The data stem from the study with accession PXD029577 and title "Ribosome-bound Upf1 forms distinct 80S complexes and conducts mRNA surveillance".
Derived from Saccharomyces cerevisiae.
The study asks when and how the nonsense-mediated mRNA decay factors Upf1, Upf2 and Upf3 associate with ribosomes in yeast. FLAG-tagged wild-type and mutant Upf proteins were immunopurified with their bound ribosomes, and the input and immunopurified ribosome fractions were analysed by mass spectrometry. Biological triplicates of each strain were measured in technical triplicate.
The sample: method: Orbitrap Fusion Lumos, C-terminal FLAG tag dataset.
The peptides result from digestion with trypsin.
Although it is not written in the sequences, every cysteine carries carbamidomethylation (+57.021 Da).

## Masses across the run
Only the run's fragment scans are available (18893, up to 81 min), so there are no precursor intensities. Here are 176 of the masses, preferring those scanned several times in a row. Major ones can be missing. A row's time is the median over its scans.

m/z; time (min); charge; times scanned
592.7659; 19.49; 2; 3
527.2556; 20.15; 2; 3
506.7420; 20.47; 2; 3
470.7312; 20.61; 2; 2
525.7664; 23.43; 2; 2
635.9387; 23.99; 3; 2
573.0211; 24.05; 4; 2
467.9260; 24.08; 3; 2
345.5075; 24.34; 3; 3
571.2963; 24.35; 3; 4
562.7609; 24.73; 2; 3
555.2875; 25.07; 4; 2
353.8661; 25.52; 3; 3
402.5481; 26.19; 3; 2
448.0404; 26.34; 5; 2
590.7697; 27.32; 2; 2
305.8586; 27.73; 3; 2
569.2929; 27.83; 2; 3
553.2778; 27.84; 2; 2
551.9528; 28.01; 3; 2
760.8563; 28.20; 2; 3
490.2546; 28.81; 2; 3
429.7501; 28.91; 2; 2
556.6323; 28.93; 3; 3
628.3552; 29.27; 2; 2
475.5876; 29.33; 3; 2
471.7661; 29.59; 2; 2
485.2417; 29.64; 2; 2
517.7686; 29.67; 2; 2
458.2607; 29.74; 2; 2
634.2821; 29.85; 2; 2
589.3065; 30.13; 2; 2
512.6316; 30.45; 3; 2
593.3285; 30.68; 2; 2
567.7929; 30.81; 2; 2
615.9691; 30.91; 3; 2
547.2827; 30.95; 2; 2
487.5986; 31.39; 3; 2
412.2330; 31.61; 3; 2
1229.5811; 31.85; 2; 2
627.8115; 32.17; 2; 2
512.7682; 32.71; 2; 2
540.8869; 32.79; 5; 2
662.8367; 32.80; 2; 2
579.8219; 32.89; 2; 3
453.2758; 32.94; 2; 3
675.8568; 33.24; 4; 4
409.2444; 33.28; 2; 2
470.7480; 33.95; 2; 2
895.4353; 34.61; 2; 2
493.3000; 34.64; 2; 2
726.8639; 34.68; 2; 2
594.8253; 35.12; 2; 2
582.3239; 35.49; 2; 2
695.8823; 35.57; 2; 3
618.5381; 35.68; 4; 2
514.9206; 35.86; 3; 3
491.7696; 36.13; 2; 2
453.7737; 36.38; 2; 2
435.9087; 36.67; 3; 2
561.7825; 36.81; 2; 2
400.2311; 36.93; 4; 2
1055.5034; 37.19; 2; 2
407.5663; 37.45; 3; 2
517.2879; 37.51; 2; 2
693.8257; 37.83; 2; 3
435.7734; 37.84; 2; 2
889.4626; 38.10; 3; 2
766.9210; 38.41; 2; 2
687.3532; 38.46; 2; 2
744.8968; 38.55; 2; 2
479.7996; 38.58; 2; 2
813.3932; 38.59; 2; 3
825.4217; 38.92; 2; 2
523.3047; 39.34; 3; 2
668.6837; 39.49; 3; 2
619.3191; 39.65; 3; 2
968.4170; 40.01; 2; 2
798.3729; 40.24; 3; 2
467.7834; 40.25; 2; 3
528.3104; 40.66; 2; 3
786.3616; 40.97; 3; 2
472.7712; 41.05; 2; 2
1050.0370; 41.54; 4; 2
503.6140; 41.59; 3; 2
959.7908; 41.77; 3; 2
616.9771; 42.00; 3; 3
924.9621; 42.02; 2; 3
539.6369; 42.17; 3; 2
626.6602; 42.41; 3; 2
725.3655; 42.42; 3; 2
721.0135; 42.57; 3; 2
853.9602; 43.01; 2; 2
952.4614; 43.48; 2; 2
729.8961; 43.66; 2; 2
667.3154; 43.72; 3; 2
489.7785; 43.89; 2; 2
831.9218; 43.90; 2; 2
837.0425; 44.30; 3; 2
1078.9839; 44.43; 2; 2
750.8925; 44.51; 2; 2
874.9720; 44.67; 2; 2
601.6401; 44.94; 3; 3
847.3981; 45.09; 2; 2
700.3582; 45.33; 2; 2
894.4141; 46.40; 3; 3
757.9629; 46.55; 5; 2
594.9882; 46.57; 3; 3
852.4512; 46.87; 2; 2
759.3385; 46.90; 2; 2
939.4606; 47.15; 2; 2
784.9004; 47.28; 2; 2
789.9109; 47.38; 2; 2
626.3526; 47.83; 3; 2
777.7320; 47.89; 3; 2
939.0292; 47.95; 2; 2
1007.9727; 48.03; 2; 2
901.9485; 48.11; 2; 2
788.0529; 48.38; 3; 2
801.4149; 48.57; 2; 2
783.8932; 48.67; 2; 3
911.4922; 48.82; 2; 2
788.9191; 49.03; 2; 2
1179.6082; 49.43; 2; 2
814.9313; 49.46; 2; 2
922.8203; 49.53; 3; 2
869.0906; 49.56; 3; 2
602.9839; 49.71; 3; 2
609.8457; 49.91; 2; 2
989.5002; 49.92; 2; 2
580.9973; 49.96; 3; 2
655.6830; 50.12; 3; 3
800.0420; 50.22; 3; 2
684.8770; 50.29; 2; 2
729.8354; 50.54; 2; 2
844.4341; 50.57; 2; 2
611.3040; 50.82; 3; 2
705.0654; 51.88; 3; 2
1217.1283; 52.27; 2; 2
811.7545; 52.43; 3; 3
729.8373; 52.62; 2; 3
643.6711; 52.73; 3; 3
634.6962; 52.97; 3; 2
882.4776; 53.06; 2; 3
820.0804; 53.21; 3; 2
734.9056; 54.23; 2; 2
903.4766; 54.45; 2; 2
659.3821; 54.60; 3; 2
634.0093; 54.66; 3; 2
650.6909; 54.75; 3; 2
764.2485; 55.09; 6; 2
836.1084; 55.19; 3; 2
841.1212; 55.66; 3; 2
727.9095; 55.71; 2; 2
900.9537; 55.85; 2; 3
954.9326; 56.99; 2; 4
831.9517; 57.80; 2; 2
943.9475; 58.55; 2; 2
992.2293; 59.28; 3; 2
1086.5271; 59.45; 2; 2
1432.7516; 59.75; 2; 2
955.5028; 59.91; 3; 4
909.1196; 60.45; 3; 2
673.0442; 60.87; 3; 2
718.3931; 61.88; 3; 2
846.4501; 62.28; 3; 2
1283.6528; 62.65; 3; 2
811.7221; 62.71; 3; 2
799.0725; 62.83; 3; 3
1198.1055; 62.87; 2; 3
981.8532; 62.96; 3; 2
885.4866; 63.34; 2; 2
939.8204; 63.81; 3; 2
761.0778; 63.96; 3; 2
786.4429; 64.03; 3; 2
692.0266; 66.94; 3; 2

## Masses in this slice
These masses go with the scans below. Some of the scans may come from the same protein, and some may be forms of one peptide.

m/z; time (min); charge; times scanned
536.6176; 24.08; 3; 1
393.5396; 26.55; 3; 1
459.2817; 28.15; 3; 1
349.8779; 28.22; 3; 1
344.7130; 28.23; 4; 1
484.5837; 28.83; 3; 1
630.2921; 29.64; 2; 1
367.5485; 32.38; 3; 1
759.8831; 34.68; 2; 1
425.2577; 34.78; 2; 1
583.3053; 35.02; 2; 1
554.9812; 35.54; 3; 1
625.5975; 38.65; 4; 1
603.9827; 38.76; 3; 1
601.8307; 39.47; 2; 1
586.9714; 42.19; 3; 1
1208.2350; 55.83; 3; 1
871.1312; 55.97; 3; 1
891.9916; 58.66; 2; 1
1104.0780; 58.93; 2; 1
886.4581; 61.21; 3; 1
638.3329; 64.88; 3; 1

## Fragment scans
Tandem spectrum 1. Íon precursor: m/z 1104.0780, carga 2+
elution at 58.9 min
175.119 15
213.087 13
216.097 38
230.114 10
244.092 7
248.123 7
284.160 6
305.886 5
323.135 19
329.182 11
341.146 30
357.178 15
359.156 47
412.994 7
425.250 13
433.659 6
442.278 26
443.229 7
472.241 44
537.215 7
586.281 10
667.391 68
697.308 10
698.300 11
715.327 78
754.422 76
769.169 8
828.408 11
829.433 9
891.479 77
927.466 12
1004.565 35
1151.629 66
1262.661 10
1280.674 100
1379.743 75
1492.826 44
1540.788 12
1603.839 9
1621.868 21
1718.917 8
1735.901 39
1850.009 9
Fragment ions: 175.119 y(1) +R, 442.278 y(4) +PAV, 667.391 y(6) +PQ, 754.422 y(7) +S, 891.479 y(8) +H, 1004.565 y(9) +L, 1151.629 y(10) +F, 1280.674 y(11) +E, 1379.743 y(12) +V, 1492.826 y(13) +L, 1621.868 y(14) +E, 1735.901 y(15) +N, 359.156 b(3) +[+42.0106]-TSQ, 472.241 b(4) +L, 586.281 b(5) +N, 715.327 b(6) +E, 828.408 b(7) +L, 425.250 y(4)-NH3, 1262.661 y(11)-H2O, 213.087 b(2)-H2O, 341.146 b(3)-H2O, 697.308 b(6)-H2O, 698.300 b(6)-NH3, 216.097 internal-SQ, 244.092 internal-NE, 329.182 internal-SQL, 357.178 internal-LNE
Hits:
* [+42.0106]-TSQLNELVEFLHSPQPAVR - 99%
Protein: Protein HGH1 (HGH1, P48362)

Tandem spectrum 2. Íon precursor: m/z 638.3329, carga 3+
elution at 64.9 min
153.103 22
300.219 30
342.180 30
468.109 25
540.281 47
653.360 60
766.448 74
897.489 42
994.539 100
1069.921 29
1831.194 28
Fragment ions: 540.281 y(4), 653.360 y(5) +L, 766.448 y(6) +I, 897.489 y(7) +M, 994.539 y(8) +P
Hits:
* FLDDFPAIPMILTYTR - 90%
Protein: Mevalonate kinase (ERG12, P07277)

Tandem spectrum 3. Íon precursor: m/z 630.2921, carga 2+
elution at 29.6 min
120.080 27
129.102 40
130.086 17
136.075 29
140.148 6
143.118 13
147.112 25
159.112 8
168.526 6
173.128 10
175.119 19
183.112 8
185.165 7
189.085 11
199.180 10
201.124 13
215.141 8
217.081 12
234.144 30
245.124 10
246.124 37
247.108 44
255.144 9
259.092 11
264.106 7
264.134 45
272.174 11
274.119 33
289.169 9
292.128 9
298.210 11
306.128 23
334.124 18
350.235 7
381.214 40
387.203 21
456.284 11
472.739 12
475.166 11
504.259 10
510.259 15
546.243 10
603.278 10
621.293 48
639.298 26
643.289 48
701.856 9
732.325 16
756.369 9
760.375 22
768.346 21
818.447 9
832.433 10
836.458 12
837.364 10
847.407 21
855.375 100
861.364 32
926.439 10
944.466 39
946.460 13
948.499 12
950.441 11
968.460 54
Fragment ions: 147.112 y(1) +K, 234.144 y(2) +S, 381.214 y(3) +F, 510.259 y(4) +E, 639.298 y(5) +E, 768.346 y(6) +E, 855.375 y(7) +S, 968.460 y(8) +L, 292.128 b(2) +QY, 621.293 b(5) +LSE, 129.102 y(1)-H2O, 130.086 y(1)-NH3, 837.364 y(7)-H2O, 950.441 y(8)-H2O, 274.119 b(2)-H2O, 387.203 b(3)-H2O, 603.278 b(5)-H2O, 732.325 b(6)-H2O, 861.364 b(7)-H2O, 264.134 a(2), 173.128 internal-LS-CO, 183.112 internal-LS-H2O, 201.124 internal-LS, 217.081 internal-SE, 259.092 internal-EE, 475.166 internal-SEEE, 120.080 imm(F), 136.075 imm(Y)
Hits:
* QYLSEEEFSK - 99%
Protein: Uncharacterized protein RSN1 (RSN1, Q03516)

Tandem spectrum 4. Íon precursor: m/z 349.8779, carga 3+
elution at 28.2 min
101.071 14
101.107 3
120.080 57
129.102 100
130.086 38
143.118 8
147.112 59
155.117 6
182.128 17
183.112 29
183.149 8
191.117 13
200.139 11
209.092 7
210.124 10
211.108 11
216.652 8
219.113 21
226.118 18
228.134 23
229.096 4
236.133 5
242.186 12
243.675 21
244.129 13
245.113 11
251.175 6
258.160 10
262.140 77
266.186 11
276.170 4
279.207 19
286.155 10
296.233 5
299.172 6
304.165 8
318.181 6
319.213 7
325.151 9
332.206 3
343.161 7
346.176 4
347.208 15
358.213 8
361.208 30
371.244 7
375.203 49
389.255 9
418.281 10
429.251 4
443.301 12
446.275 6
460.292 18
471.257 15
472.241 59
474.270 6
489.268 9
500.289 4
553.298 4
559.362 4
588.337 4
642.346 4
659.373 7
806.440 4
Fragment ions: 147.112 y(1) +K, 262.140 y(2) +D, 361.208 y(3) +V, 489.268 y(4) +Q, 588.337 y(5) +V, 659.373 y(6) +A, 806.440 y(7) +F, 242.186 b(2) +LK, 389.255 b(3) +F, 460.292 b(4) +A, 559.362 b(5) +V, 129.102 y(1)-H2O, 130.086 y(1)-NH3, 244.129 y(2)-H2O, 245.113 y(2)-NH3, 471.257 y(4)-H2O, 472.241 y(4)-NH3, 236.133 y(4)-H2O++, 286.155 y(5)-NH3++, 642.346 y(6)-NH3, 371.244 b(3)-H2O, 191.117 internal-FA-CO, 200.139 internal-VQ-CO, 219.113 internal-FA, 228.134 internal-VQ, 276.170 internal-KF, 299.172 internal-AVQ, 318.181 internal-FAV, 343.161 internal-QVD, 347.208 internal-KFA, 446.275 internal-KFAV, 101.071 imm(Q), 101.107 imm(K), 120.080 imm(F)
Hits:
* LKFAVQVDK - 99%
Protein: Large ribosomal subunit protein uL24B (RPL26B, P53221) (or a close relative)

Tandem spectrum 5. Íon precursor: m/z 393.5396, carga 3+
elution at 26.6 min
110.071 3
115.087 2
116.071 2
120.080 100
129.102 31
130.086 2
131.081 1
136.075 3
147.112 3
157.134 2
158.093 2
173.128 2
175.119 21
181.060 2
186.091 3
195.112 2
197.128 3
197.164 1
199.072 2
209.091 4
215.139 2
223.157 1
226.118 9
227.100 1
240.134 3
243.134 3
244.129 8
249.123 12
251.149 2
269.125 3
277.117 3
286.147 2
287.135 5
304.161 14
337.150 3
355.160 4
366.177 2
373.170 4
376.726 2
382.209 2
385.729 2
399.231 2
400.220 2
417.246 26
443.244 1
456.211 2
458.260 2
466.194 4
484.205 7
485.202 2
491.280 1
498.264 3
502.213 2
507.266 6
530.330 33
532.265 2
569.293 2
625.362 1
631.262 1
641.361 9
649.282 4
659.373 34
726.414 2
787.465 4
Fragment ions: 175.119 y(1) +R, 304.161 y(2) +E, 417.246 y(3) +L, 530.330 y(4) +L, 659.373 y(5) +E, 787.465 y(6) +K, 277.117 b(2) +FE, 649.282 b(5) +DKE, 158.093 y(1)-NH3, 286.147 y(2)-H2O, 287.135 y(2)-NH3, 399.231 y(3)-H2O, 400.220 y(3)-NH3, 641.361 y(5)-H2O, 385.729 y(6)-NH3++, 507.266 y(8)-H2O++, 373.170 b(6)-NH3++, 249.123 a(2), 215.139 internal-EL-CO, 243.134 internal-EL, 244.129 internal-DK, 502.213 internal-EDKE, 120.080 imm(F)
Hits:
* FEDKELLER - 99%
Protein: Alanine/arginine aminopeptidase (AAP1, P37898)

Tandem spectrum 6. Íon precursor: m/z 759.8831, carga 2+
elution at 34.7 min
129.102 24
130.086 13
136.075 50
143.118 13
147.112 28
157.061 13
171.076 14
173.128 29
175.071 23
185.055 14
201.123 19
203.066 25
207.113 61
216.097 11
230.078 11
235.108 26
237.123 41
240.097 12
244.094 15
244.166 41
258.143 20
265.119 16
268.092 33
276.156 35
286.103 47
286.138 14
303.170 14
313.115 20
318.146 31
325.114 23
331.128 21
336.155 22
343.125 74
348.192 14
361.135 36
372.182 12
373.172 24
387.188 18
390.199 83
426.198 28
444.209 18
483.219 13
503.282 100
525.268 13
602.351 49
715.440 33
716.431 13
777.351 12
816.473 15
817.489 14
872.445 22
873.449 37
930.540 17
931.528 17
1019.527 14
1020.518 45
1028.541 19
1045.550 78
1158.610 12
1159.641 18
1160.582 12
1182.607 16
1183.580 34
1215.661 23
Fragment ions: 147.112 y(1) +K, 276.156 y(2) +E, 390.199 y(3) +N, 503.282 y(4) +L, 602.351 y(5) +V, 715.440 y(6) +L, 816.473 y(7) +T, 930.540 y(8) +N, 1045.550 y(9) +D, 1215.661 y(11) +GI, 203.066 b(2) +DS, 361.135 b(4) +TG, 129.102 y(1)-H2O, 130.086 y(1)-NH3, 258.143 y(2)-H2O, 372.182 y(3)-H2O, 373.172 y(3)-NH3, 1028.541 y(9)-NH3, 185.055 b(2)-H2O, 286.103 b(3)-H2O, 343.125 b(4)-H2O, 175.071 a(2), 216.097 internal-NT, 230.078 internal-DN, 244.094 internal-NE, 286.138 internal-GID, 387.188 internal-TGID, 444.209 internal-IDNT
Hits:
* DSTGIDNTLVLNEK - 99%
Protein: Alanine/arginine aminopeptidase (AAP1, P37898)

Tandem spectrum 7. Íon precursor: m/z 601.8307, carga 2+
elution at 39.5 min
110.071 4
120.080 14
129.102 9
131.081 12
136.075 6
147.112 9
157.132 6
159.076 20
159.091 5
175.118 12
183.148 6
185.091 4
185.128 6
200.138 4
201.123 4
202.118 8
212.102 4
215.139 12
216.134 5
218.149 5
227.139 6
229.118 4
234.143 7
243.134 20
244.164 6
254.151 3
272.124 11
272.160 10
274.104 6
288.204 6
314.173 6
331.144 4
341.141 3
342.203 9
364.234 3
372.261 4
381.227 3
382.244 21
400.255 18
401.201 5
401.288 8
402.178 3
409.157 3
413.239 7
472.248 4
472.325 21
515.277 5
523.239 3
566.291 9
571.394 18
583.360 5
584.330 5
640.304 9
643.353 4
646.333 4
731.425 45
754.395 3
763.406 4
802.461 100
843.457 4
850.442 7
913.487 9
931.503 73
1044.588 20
Fragment ions: 175.118 y(1) +R, 288.204 y(2) +L, 401.288 y(3) +I, 472.325 y(4) +A, 571.394 y(5) +V, 731.425 y(6) +C, 802.461 y(7) +A, 931.503 y(8) +E, 1044.588 y(9) +L, 159.076 b(2) +SA, 272.160 b(3) +L, 401.201 b(4) +E, 913.487 y(8)-H2O, 254.151 b(3)-H2O, 131.081 a(2), 244.164 a(3), 157.132 internal-AL-CO, 185.128 internal-AL, 215.139 internal-LE-CO, 243.134 internal-LE, 314.173 internal-ALE, 331.144 internal-ACV, 402.178 internal-ACVA
Hits:
* SALEACVAILR - 99%
Protein: T-complex protein 1 subunit alpha (TCP1, P12612)

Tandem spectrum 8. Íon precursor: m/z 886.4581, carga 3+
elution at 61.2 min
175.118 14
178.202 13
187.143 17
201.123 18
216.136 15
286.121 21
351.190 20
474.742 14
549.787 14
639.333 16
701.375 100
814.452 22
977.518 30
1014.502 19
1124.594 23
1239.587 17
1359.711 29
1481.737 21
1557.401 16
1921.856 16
Fragment ions: 175.118 y(1) +R, 701.375 y(6), 351.190 y(6)++, 814.452 y(7) +I, 977.518 y(8) +Y, 1124.594 y(9) +F, 187.143 a(2), 201.123 internal-LS
Hits:
* TLSYLLDGTVLNQDFYIPMQGIR - 90%
Protein: Alanine/arginine aminopeptidase (AAP1, P37898)

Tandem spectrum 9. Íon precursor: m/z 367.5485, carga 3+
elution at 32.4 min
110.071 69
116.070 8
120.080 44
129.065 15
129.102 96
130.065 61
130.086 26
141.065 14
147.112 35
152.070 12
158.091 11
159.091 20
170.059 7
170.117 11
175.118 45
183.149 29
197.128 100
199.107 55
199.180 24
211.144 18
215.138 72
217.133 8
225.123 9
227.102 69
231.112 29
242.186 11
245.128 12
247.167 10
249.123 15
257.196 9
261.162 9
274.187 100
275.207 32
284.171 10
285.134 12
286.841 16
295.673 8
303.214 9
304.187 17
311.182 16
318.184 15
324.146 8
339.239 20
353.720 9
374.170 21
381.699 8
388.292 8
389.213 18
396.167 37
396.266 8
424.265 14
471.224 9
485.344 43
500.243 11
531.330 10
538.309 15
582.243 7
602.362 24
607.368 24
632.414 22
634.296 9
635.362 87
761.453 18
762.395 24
Fragment ions: 147.112 y(1) +K, 275.207 y(2) +K, 388.292 y(3) +I, 485.344 y(4) +P, 632.414 y(5) +F, 761.453 y(6) +E, 286.841 y(7)+++ +P, 129.102 y(1)-H2O, 130.086 y(1)-NH3, 257.196 y(2)-H2O, 225.123 b(2)-H2O, 215.138 a(2), 120.080 imm(F)
Hits:
* ELPEFPIKK - 99%
Protein: Uncharacterized protein RSN1 (RSN1, Q03516)

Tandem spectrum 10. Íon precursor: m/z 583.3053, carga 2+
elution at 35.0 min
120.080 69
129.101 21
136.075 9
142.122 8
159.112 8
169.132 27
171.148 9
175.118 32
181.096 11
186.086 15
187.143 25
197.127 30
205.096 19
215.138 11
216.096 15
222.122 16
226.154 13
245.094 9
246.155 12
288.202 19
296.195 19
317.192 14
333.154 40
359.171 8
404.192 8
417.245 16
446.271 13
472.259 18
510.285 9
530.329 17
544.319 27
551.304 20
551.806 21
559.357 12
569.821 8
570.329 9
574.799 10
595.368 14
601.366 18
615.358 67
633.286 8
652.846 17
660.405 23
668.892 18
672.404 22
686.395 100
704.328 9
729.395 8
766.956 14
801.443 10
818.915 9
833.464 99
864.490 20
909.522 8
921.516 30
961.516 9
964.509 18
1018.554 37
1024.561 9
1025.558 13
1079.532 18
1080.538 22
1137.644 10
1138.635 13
Fragment ions: 175.118 y(1) +R, 246.155 y(2) +A, 317.192 y(3) +A, 544.319 y(5) +NL, 615.358 y(6) +A, 686.395 y(7) +A, 833.464 y(8) +F, 961.516 y(9) +Q, 1018.554 y(10) +G, 205.096 b(2) +FG, 333.154 b(3) +Q, 574.799 p-NH3++, 186.086 internal-GQ, 404.192 internal-GQFA, 120.080 imm(F)
Hits:
* FGQFAANLAAR - 90%
Protein: Alanine/arginine aminopeptidase (AAP1, P37898)

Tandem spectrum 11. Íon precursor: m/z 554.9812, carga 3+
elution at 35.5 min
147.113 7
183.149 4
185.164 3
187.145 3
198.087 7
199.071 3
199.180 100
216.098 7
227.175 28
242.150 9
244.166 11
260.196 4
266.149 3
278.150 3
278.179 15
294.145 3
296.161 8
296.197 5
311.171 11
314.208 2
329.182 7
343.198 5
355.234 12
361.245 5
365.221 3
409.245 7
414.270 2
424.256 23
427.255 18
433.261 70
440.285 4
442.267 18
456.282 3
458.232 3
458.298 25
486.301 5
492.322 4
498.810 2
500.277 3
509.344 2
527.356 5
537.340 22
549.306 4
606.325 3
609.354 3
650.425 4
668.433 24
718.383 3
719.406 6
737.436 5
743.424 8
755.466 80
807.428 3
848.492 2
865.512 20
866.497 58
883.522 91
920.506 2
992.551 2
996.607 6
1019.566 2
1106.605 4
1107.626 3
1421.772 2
Fragment ions: 147.113 y(1) +K, 244.166 y(2) +P, 486.301 y(4) +EL, 743.424 y(6) +KE, 1019.566 y(8) +YI, 1106.605 y(9) +S, 718.383 y(12)++ +DTI, 343.198 b(3) +KVD, 807.428 b(7), 920.506 b(8) +I, 549.306 p-NH3+++
Hits:
* KVDTISYIKEELPK - 90%
Protein: Uncharacterized protein RSN1 (RSN1, Q03516)

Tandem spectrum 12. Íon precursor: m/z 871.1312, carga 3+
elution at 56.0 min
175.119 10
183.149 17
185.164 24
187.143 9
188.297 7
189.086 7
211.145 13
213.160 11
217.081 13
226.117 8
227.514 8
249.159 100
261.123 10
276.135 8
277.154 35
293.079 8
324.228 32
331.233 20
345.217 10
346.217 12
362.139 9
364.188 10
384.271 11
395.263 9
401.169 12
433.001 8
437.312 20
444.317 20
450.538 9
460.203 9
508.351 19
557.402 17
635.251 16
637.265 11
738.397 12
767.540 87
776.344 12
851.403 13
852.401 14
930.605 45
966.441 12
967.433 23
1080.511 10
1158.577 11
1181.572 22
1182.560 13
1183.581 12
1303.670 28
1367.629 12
Fragment ions: 331.233 y(3) +ALK, 444.317 y(4) +L, 557.402 y(5) +L, 767.540 y(7) +PI, 384.271 y(7)++, 930.605 y(8) +Y, 277.154 b(2) +YL, 364.188 b(3) +S, 776.344 b(14)-NH3++, 249.159 a(2), 183.149 internal-PI-CO, 189.086 internal-ST, 211.145 internal-PI, 217.081 internal-DT, 261.123 internal-YP, 324.228 internal-PIL, 437.312 internal-PILL, 508.351 internal-PILLA
Hits:
* YLSTGDVKEEEDTTIYPILLALK - 90%
Protein: Alanine/arginine aminopeptidase (AAP1, P37898)

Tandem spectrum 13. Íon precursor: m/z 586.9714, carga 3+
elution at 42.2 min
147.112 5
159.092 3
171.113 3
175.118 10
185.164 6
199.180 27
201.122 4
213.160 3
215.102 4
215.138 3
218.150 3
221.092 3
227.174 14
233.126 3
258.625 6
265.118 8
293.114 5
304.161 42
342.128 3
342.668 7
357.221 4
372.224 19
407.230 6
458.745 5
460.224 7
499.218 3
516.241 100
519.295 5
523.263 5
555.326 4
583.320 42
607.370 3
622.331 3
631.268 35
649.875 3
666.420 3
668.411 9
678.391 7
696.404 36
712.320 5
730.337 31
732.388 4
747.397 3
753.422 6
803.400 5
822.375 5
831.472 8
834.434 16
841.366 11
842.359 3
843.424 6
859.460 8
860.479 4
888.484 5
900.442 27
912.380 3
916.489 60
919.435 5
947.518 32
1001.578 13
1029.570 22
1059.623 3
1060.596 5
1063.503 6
Fragment ions: 175.118 y(1) +R, 304.161 y(2) +E, 516.241 y(4) +PD, 258.625 y(4)++, 631.268 y(5) +D, 730.337 y(6) +V, 843.424 y(7) +L, 900.442 y(8) +G, 1063.503 y(9) +Y, 357.221 b(3) +SRL, 583.320 b(5) +PE, 696.404 b(6) +I, 859.460 b(7) +Y, 916.489 b(8) +G, 458.745 b(8)++, 1029.570 b(9) +L, 622.331 b(11)++ +VD, 499.218 y(4)-NH3, 712.320 y(6)-H2O, 678.391 b(6)-H2O, 555.326 a(5), 668.411 a(6), 831.472 a(7), 1001.578 a(9), 171.113 internal-GL, 185.164 internal-LV-CO, 213.160 internal-LV, 215.102 internal-VD, 221.092 internal-YG, 342.128 internal-PDE
Hits:
* SRLPEIYGLVDPDER - 99%
Protein: Uncharacterized protein RSN1 (RSN1, Q03516)

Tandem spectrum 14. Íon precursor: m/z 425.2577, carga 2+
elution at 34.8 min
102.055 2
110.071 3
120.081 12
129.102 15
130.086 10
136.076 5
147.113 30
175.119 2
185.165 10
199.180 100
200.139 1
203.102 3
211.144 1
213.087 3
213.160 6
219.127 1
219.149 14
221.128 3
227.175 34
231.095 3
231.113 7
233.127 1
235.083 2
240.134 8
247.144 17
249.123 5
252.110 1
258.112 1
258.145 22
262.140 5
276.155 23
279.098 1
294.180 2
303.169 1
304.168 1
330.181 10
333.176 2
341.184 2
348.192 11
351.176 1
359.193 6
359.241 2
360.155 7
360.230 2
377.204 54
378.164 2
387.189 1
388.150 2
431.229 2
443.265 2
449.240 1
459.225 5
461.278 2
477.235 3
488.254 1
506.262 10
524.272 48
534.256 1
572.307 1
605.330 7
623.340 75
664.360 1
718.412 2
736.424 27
Fragment ions: 147.113 y(1) +K, 276.155 y(2) +E, 377.204 y(3) +T, 524.272 y(4) +F, 623.340 y(5) +V, 736.424 y(6) +L, 227.175 b(2) +LL, 129.102 y(1)-H2O, 130.086 y(1)-NH3, 258.145 y(2)-H2O, 359.193 y(3)-H2O, 506.262 y(4)-H2O, 605.330 y(5)-H2O, 303.169 y(5)-H2O++, 718.412 y(6)-H2O, 199.180 a(2), 185.165 internal-LV-CO, 213.160 internal-LV, 219.149 internal-VF-CO, 221.128 internal-FT-CO, 231.113 internal-FT-H2O, 247.144 internal-VF, 249.123 internal-FT, 330.181 internal-VFT-H2O, 348.192 internal-VFT, 360.155 internal-FTE-H2O, 360.230 internal-LVF, 378.164 internal-FTE, 461.278 internal-LVFT, 477.235 internal-VFTE, 102.055 imm(E), 120.081 imm(F)
Hits:
* LLVFTEK - 99%
Protein: Protein HGH1 (HGH1, P48362)

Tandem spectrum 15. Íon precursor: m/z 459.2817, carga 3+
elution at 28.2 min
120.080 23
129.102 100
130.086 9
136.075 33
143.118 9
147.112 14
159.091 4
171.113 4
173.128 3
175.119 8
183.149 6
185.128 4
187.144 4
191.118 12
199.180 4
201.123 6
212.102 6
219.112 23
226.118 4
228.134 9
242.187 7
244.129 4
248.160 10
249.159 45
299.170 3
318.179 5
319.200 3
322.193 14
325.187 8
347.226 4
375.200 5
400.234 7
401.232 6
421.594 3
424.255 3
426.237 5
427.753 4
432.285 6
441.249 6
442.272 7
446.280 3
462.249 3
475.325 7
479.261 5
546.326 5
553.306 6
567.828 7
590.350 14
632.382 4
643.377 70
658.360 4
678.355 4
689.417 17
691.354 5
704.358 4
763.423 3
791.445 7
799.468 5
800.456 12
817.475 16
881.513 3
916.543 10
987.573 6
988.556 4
Relative to scan 4, the neutral mass is about 328.21 Da heavier. The peaks in common include that scan's b(2) and y(1). Shifted by that mass: that scan's y(2) to 590.350 (y(5) here), y(3) to 689.417 (y(6) here), y(4) to 817.475 (y(7) here), y(5) to 916.543 (y(8) here), y(6) to 987.573 (y(9) here).
Fragment ions: 147.112 y(1) +K, 248.160 y(2) +T, 347.226 y(3) +V, 475.325 y(4) +K, 590.350 y(5) +D, 689.417 y(6) +V, 817.475 y(7) +Q, 916.543 y(8) +V, 987.573 y(9) +A, 567.828 y(10)++ +F, 242.187 b(2) +LK, 129.102 y(1)-H2O, 130.086 y(1)-NH3, 799.468 y(7)-H2O, 800.456 y(7)-NH3, 400.234 y(7)-H2O++, 299.170 internal-AVQ, 318.179 internal-FAV, 120.080 imm(F)
Hits:
* LKFAVQVDKVTK - 99%
Protein: Large ribosomal subunit protein uL24B (RPL26B, P53221) (or a close relative)

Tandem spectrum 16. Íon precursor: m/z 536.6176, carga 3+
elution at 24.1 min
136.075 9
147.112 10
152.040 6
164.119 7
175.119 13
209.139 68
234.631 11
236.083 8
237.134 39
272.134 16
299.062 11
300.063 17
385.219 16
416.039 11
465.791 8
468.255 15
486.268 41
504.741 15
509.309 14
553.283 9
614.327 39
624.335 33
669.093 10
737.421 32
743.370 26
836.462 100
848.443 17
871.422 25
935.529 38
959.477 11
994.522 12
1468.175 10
Fragment ions: 147.112 y(1) +K, 509.309 y(4) +SFK, 624.335 y(5) +D, 737.421 y(6) +I, 994.522 y(8) +EQ, 272.134 b(2) +RD, 385.219 b(3) +I, 486.268 b(4) +T, 614.327 b(5) +Q, 743.370 b(6) +E, 871.422 b(7) +Q, 553.283 y(9)-NH3++, 468.255 b(4)-H2O, 234.631 b(4)-H2O++
Hits:
* RDITQEQIDSFKK - 99%
Protein: Mevalonate kinase (ERG12, P07277)

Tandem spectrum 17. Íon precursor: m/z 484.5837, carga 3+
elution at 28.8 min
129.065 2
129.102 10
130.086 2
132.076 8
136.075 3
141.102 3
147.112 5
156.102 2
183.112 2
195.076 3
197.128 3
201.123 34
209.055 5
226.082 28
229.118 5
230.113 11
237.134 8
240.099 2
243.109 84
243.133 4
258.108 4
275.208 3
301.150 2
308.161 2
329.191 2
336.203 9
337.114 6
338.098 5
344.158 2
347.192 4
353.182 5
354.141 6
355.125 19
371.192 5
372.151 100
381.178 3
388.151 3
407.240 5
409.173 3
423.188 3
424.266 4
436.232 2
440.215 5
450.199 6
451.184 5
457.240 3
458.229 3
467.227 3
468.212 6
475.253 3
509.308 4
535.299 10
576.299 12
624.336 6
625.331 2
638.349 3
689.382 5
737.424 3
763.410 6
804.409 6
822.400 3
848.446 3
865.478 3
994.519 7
Against scan 16, this peptide measures about 156.10 Da lighter. The peaks in common include scan 16's y(1), y(4), y(5), y(6) and y(8). Moved by the same mass: that scan's b(3) to 229.118 (b(2) here), b(5) to 458.229 (b(4) here).
Fragment ions: 147.112 y(1) +K, 275.208 y(2) +K, 509.308 y(4) +SF, 624.336 y(5) +D, 737.424 y(6) +I, 865.478 y(7) +Q, 994.519 y(8) +E, 229.118 b(2) +DI, 458.229 b(4) +TQ, 129.102 y(1)-H2O, 130.086 y(1)-NH3, 848.446 y(7)-NH3, 440.215 b(4)-H2O, 201.123 a(2)
Hits:
* DITQEQIDSFKK - 99%
Protein: Mevalonate kinase (ERG12, P07277)

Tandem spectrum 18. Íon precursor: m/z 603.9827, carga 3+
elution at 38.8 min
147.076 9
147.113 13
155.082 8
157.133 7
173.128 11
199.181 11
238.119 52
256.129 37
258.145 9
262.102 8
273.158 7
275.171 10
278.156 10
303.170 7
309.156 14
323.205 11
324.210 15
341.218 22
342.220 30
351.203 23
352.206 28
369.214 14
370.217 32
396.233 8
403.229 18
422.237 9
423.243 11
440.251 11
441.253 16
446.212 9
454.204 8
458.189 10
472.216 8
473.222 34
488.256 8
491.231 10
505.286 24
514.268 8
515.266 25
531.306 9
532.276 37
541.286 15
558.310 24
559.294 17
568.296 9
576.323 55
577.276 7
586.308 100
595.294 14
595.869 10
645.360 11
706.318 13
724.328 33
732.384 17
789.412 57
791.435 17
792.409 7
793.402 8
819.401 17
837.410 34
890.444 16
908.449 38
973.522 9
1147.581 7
Fragment ions: 147.113 y(1) +K, 275.171 y(2) +Q, 403.229 y(4) +GA, 532.276 y(5) +E, 645.360 y(6) +I, 732.384 y(7) +S, 789.412 y(8) +G, 973.522 y(10) +AL, 595.294 b(5), 724.328 b(6) +E, 837.410 b(7) +I, 908.449 b(8) +A, 258.145 y(2)-NH3, 514.268 y(5)-H2O, 577.276 b(5)-H2O, 706.318 b(6)-H2O, 819.401 b(7)-H2O, 890.444 b(8)-H2O, 446.212 b(8)-NH3++, 1147.581 b(11)-H2O
Hits:
* ETNHLEIALGSIEGAQK - 99%
Protein: Protein SLF1 (SLF1, Q12034)

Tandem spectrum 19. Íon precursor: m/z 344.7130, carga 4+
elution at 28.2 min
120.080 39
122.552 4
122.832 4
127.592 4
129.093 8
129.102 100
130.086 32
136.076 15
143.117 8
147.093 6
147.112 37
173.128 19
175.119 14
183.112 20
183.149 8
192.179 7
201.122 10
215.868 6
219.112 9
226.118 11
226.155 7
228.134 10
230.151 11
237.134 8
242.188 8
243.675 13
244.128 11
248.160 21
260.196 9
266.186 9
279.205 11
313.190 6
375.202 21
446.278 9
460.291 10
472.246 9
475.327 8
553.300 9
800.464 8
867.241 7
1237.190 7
Same neutral mass as scan 15, in a different charge state and at about the same time. Shared peaks include that scan's b(2), y(1), y(2) and y(4).
Fragment ions: 147.112 y(1) +K, 248.160 y(2) +T, 475.327 y(4) +KV, 242.188 b(2) +LK, 460.291 b(4) +FA, 129.102 y(1)-H2O, 130.086 y(1)-NH3, 230.151 y(2)-H2O, 800.464 y(7)-NH3, 446.278 internal-KFAV, 120.080 imm(F)
Hits:
* LKFAVQVDKVTK - 90%
Protein: Large ribosomal subunit protein uL24B (RPL26B, P53221) (or a close relative)

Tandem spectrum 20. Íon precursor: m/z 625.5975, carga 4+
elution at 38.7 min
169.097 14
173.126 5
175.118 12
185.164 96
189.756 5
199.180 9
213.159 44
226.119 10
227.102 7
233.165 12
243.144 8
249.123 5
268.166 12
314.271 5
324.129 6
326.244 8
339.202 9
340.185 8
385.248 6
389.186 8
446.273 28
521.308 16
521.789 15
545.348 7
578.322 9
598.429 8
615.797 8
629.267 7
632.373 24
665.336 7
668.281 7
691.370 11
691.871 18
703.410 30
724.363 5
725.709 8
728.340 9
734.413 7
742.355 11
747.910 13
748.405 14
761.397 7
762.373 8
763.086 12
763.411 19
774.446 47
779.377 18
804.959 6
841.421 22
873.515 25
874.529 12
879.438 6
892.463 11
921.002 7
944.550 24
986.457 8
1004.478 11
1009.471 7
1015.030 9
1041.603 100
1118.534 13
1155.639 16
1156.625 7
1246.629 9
Fragment ions: 175.118 y(1) +R, 446.273 y(4) +SAL, 632.373 y(6) +SV, 703.410 y(7) +A, 774.446 y(8) +A, 873.515 y(9) +V, 944.550 y(10) +A, 1041.603 y(11) +P, 521.308 y(11)++, 921.002 y(18)++, 763.086 y(22)+++, 213.159 b(2) +VI, 326.244 b(3) +I, 185.164 a(2), 169.097 internal-PA, 243.144 internal-NK, 268.166 internal-PAV, 324.129 internal-GEH, 339.202 internal-PAVA
Hits:
* VIIFGEHSAVYNKPAVAASVSALR - 99%
Protein: Mevalonate kinase (ERG12, P07277)

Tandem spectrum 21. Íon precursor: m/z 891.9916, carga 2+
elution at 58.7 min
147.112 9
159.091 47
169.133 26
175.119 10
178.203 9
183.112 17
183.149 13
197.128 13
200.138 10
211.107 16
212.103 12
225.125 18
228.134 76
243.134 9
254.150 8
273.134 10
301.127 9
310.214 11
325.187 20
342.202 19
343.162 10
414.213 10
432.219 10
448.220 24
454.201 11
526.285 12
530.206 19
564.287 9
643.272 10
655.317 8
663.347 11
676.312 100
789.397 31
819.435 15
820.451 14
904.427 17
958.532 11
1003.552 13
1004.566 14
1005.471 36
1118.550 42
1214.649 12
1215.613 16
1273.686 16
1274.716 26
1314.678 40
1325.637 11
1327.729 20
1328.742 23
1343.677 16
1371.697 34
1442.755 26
Fragment ions: 147.112 y(1) +K, 564.287 y(5), 663.347 y(6) +V, 819.435 y(8) +GV, 1003.552 y(10) +LA, 1327.729 y(13) +PNL, 1442.755 y(14) +D, 228.134 b(2) +LN, 211.107 b(2)-NH3, 200.138 a(2), 325.187 internal-PNL, 343.162 internal-NLD, 1328.742 y(13) isotope
Hits:
* LNLDPNLLAGVVSQAMK - 99%
Protein: Ribonuclease P protein component, mitochondrial (RPM2, Q02773)
Apparently also in the isolation window: INWGPVLTDLPMWDK [z=2] - 414.213 b(3), 448.220 y(3), 676.312 y(5), 789.397 y(6), 1005.471 y(8), 1118.550 y(9), 1314.678 y(11), 1371.697 y(12)

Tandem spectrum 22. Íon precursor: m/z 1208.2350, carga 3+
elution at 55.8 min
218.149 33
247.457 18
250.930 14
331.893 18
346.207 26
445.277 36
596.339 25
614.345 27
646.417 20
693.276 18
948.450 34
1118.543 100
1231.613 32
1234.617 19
Fragment ions: 218.149 y(2) +AK, 346.207 y(3) +Q, 445.277 y(4) +V, 948.450 y(8), 1118.543 y(10) +GL, 1231.613 y(11) +L, 614.345 b(7), 596.339 b(7)-H2O
Hits:
* ATGATLVSSMSNLEGEETFESSYLGLCDEVVQAK - 60%
Protein: T-complex protein 1 subunit alpha (TCP1, P12612), if the peptide is right

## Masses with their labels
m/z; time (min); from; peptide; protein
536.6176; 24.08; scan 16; RDITQEQIDSFKK; ERG12
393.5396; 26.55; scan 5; FEDKELLER; AAP1
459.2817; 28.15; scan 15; LKFAVQVDKVTK; RPL26B (or a close relative)
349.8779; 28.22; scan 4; LKFAVQVDK; RPL26B (or a close relative)
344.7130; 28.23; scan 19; LKFAVQVDKVTK; RPL26B (or a close relative)
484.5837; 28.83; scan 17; DITQEQIDSFKK; ERG12
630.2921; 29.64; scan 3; QYLSEEEFSK; RSN1
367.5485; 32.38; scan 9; ELPEFPIKK; RSN1
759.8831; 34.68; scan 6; DSTGIDNTLVLNEK; AAP1
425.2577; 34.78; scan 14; LLVFTEK; HGH1
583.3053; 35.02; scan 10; FGQFAANLAAR; AAP1
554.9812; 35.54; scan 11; KVDTISYIKEELPK; RSN1
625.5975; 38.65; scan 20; VIIFGEHSAVYNKPAVAASVSALR; ERG12
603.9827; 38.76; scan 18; ETNHLEIALGSIEGAQK; SLF1
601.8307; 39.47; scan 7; SALEACVAILR; TCP1
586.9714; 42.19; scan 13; SRLPEIYGLVDPDER; RSN1
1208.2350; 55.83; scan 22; ATGATLVSSMSNLEGEETFESSYLGLCDEVVQAK (uncertain); TCP1, if the peptide is right
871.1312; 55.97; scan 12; YLSTGDVKEEEDTTIYPILLALK; AAP1
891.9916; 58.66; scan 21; LNLDPNLLAGVVSQAMK; RPM2
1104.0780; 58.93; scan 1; [+42.0106]-TSQLNELVEFLHSPQPAVR; HGH1
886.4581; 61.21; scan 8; TLSYLLDGTVLNQDFYIPMQGIR; AAP1
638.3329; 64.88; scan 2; FLDDFPAIPMILTYTR; ERG12

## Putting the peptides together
- Scans 1 and 14: 2 peptides of Protein HGH1 (HGH1, P48362). These scans cover residues 2-20 and 215-221 of its 394 residues.
- Scans 2, 16, 17 and 20: 4 peptides of Mevalonate kinase (ERG12, P07277). These scans cover residues 13-36, 230-245 and 364-376 of its 443 residues.
- Scans 3, 9, 11 and 13: 4 peptides of Uncharacterized protein RSN1 (RSN1, Q03516). These scans cover residues 205-214, 301-314, 742-750 and 833-847 of its 953 residues.
- Scans 4, 15 and 19: 2 peptides of Large ribosomal subunit protein uL24B (RPL26B, P53221). These scans cover residues 76-87 of its 127 residues. Each could also come from a close relative.
- Scans 5, 6, 8, 10 and 12: 5 peptides of Alanine/arginine aminopeptidase (AAP1, P37898). These scans cover residues 225-235, 470-506 and 726-757 of its 856 residues.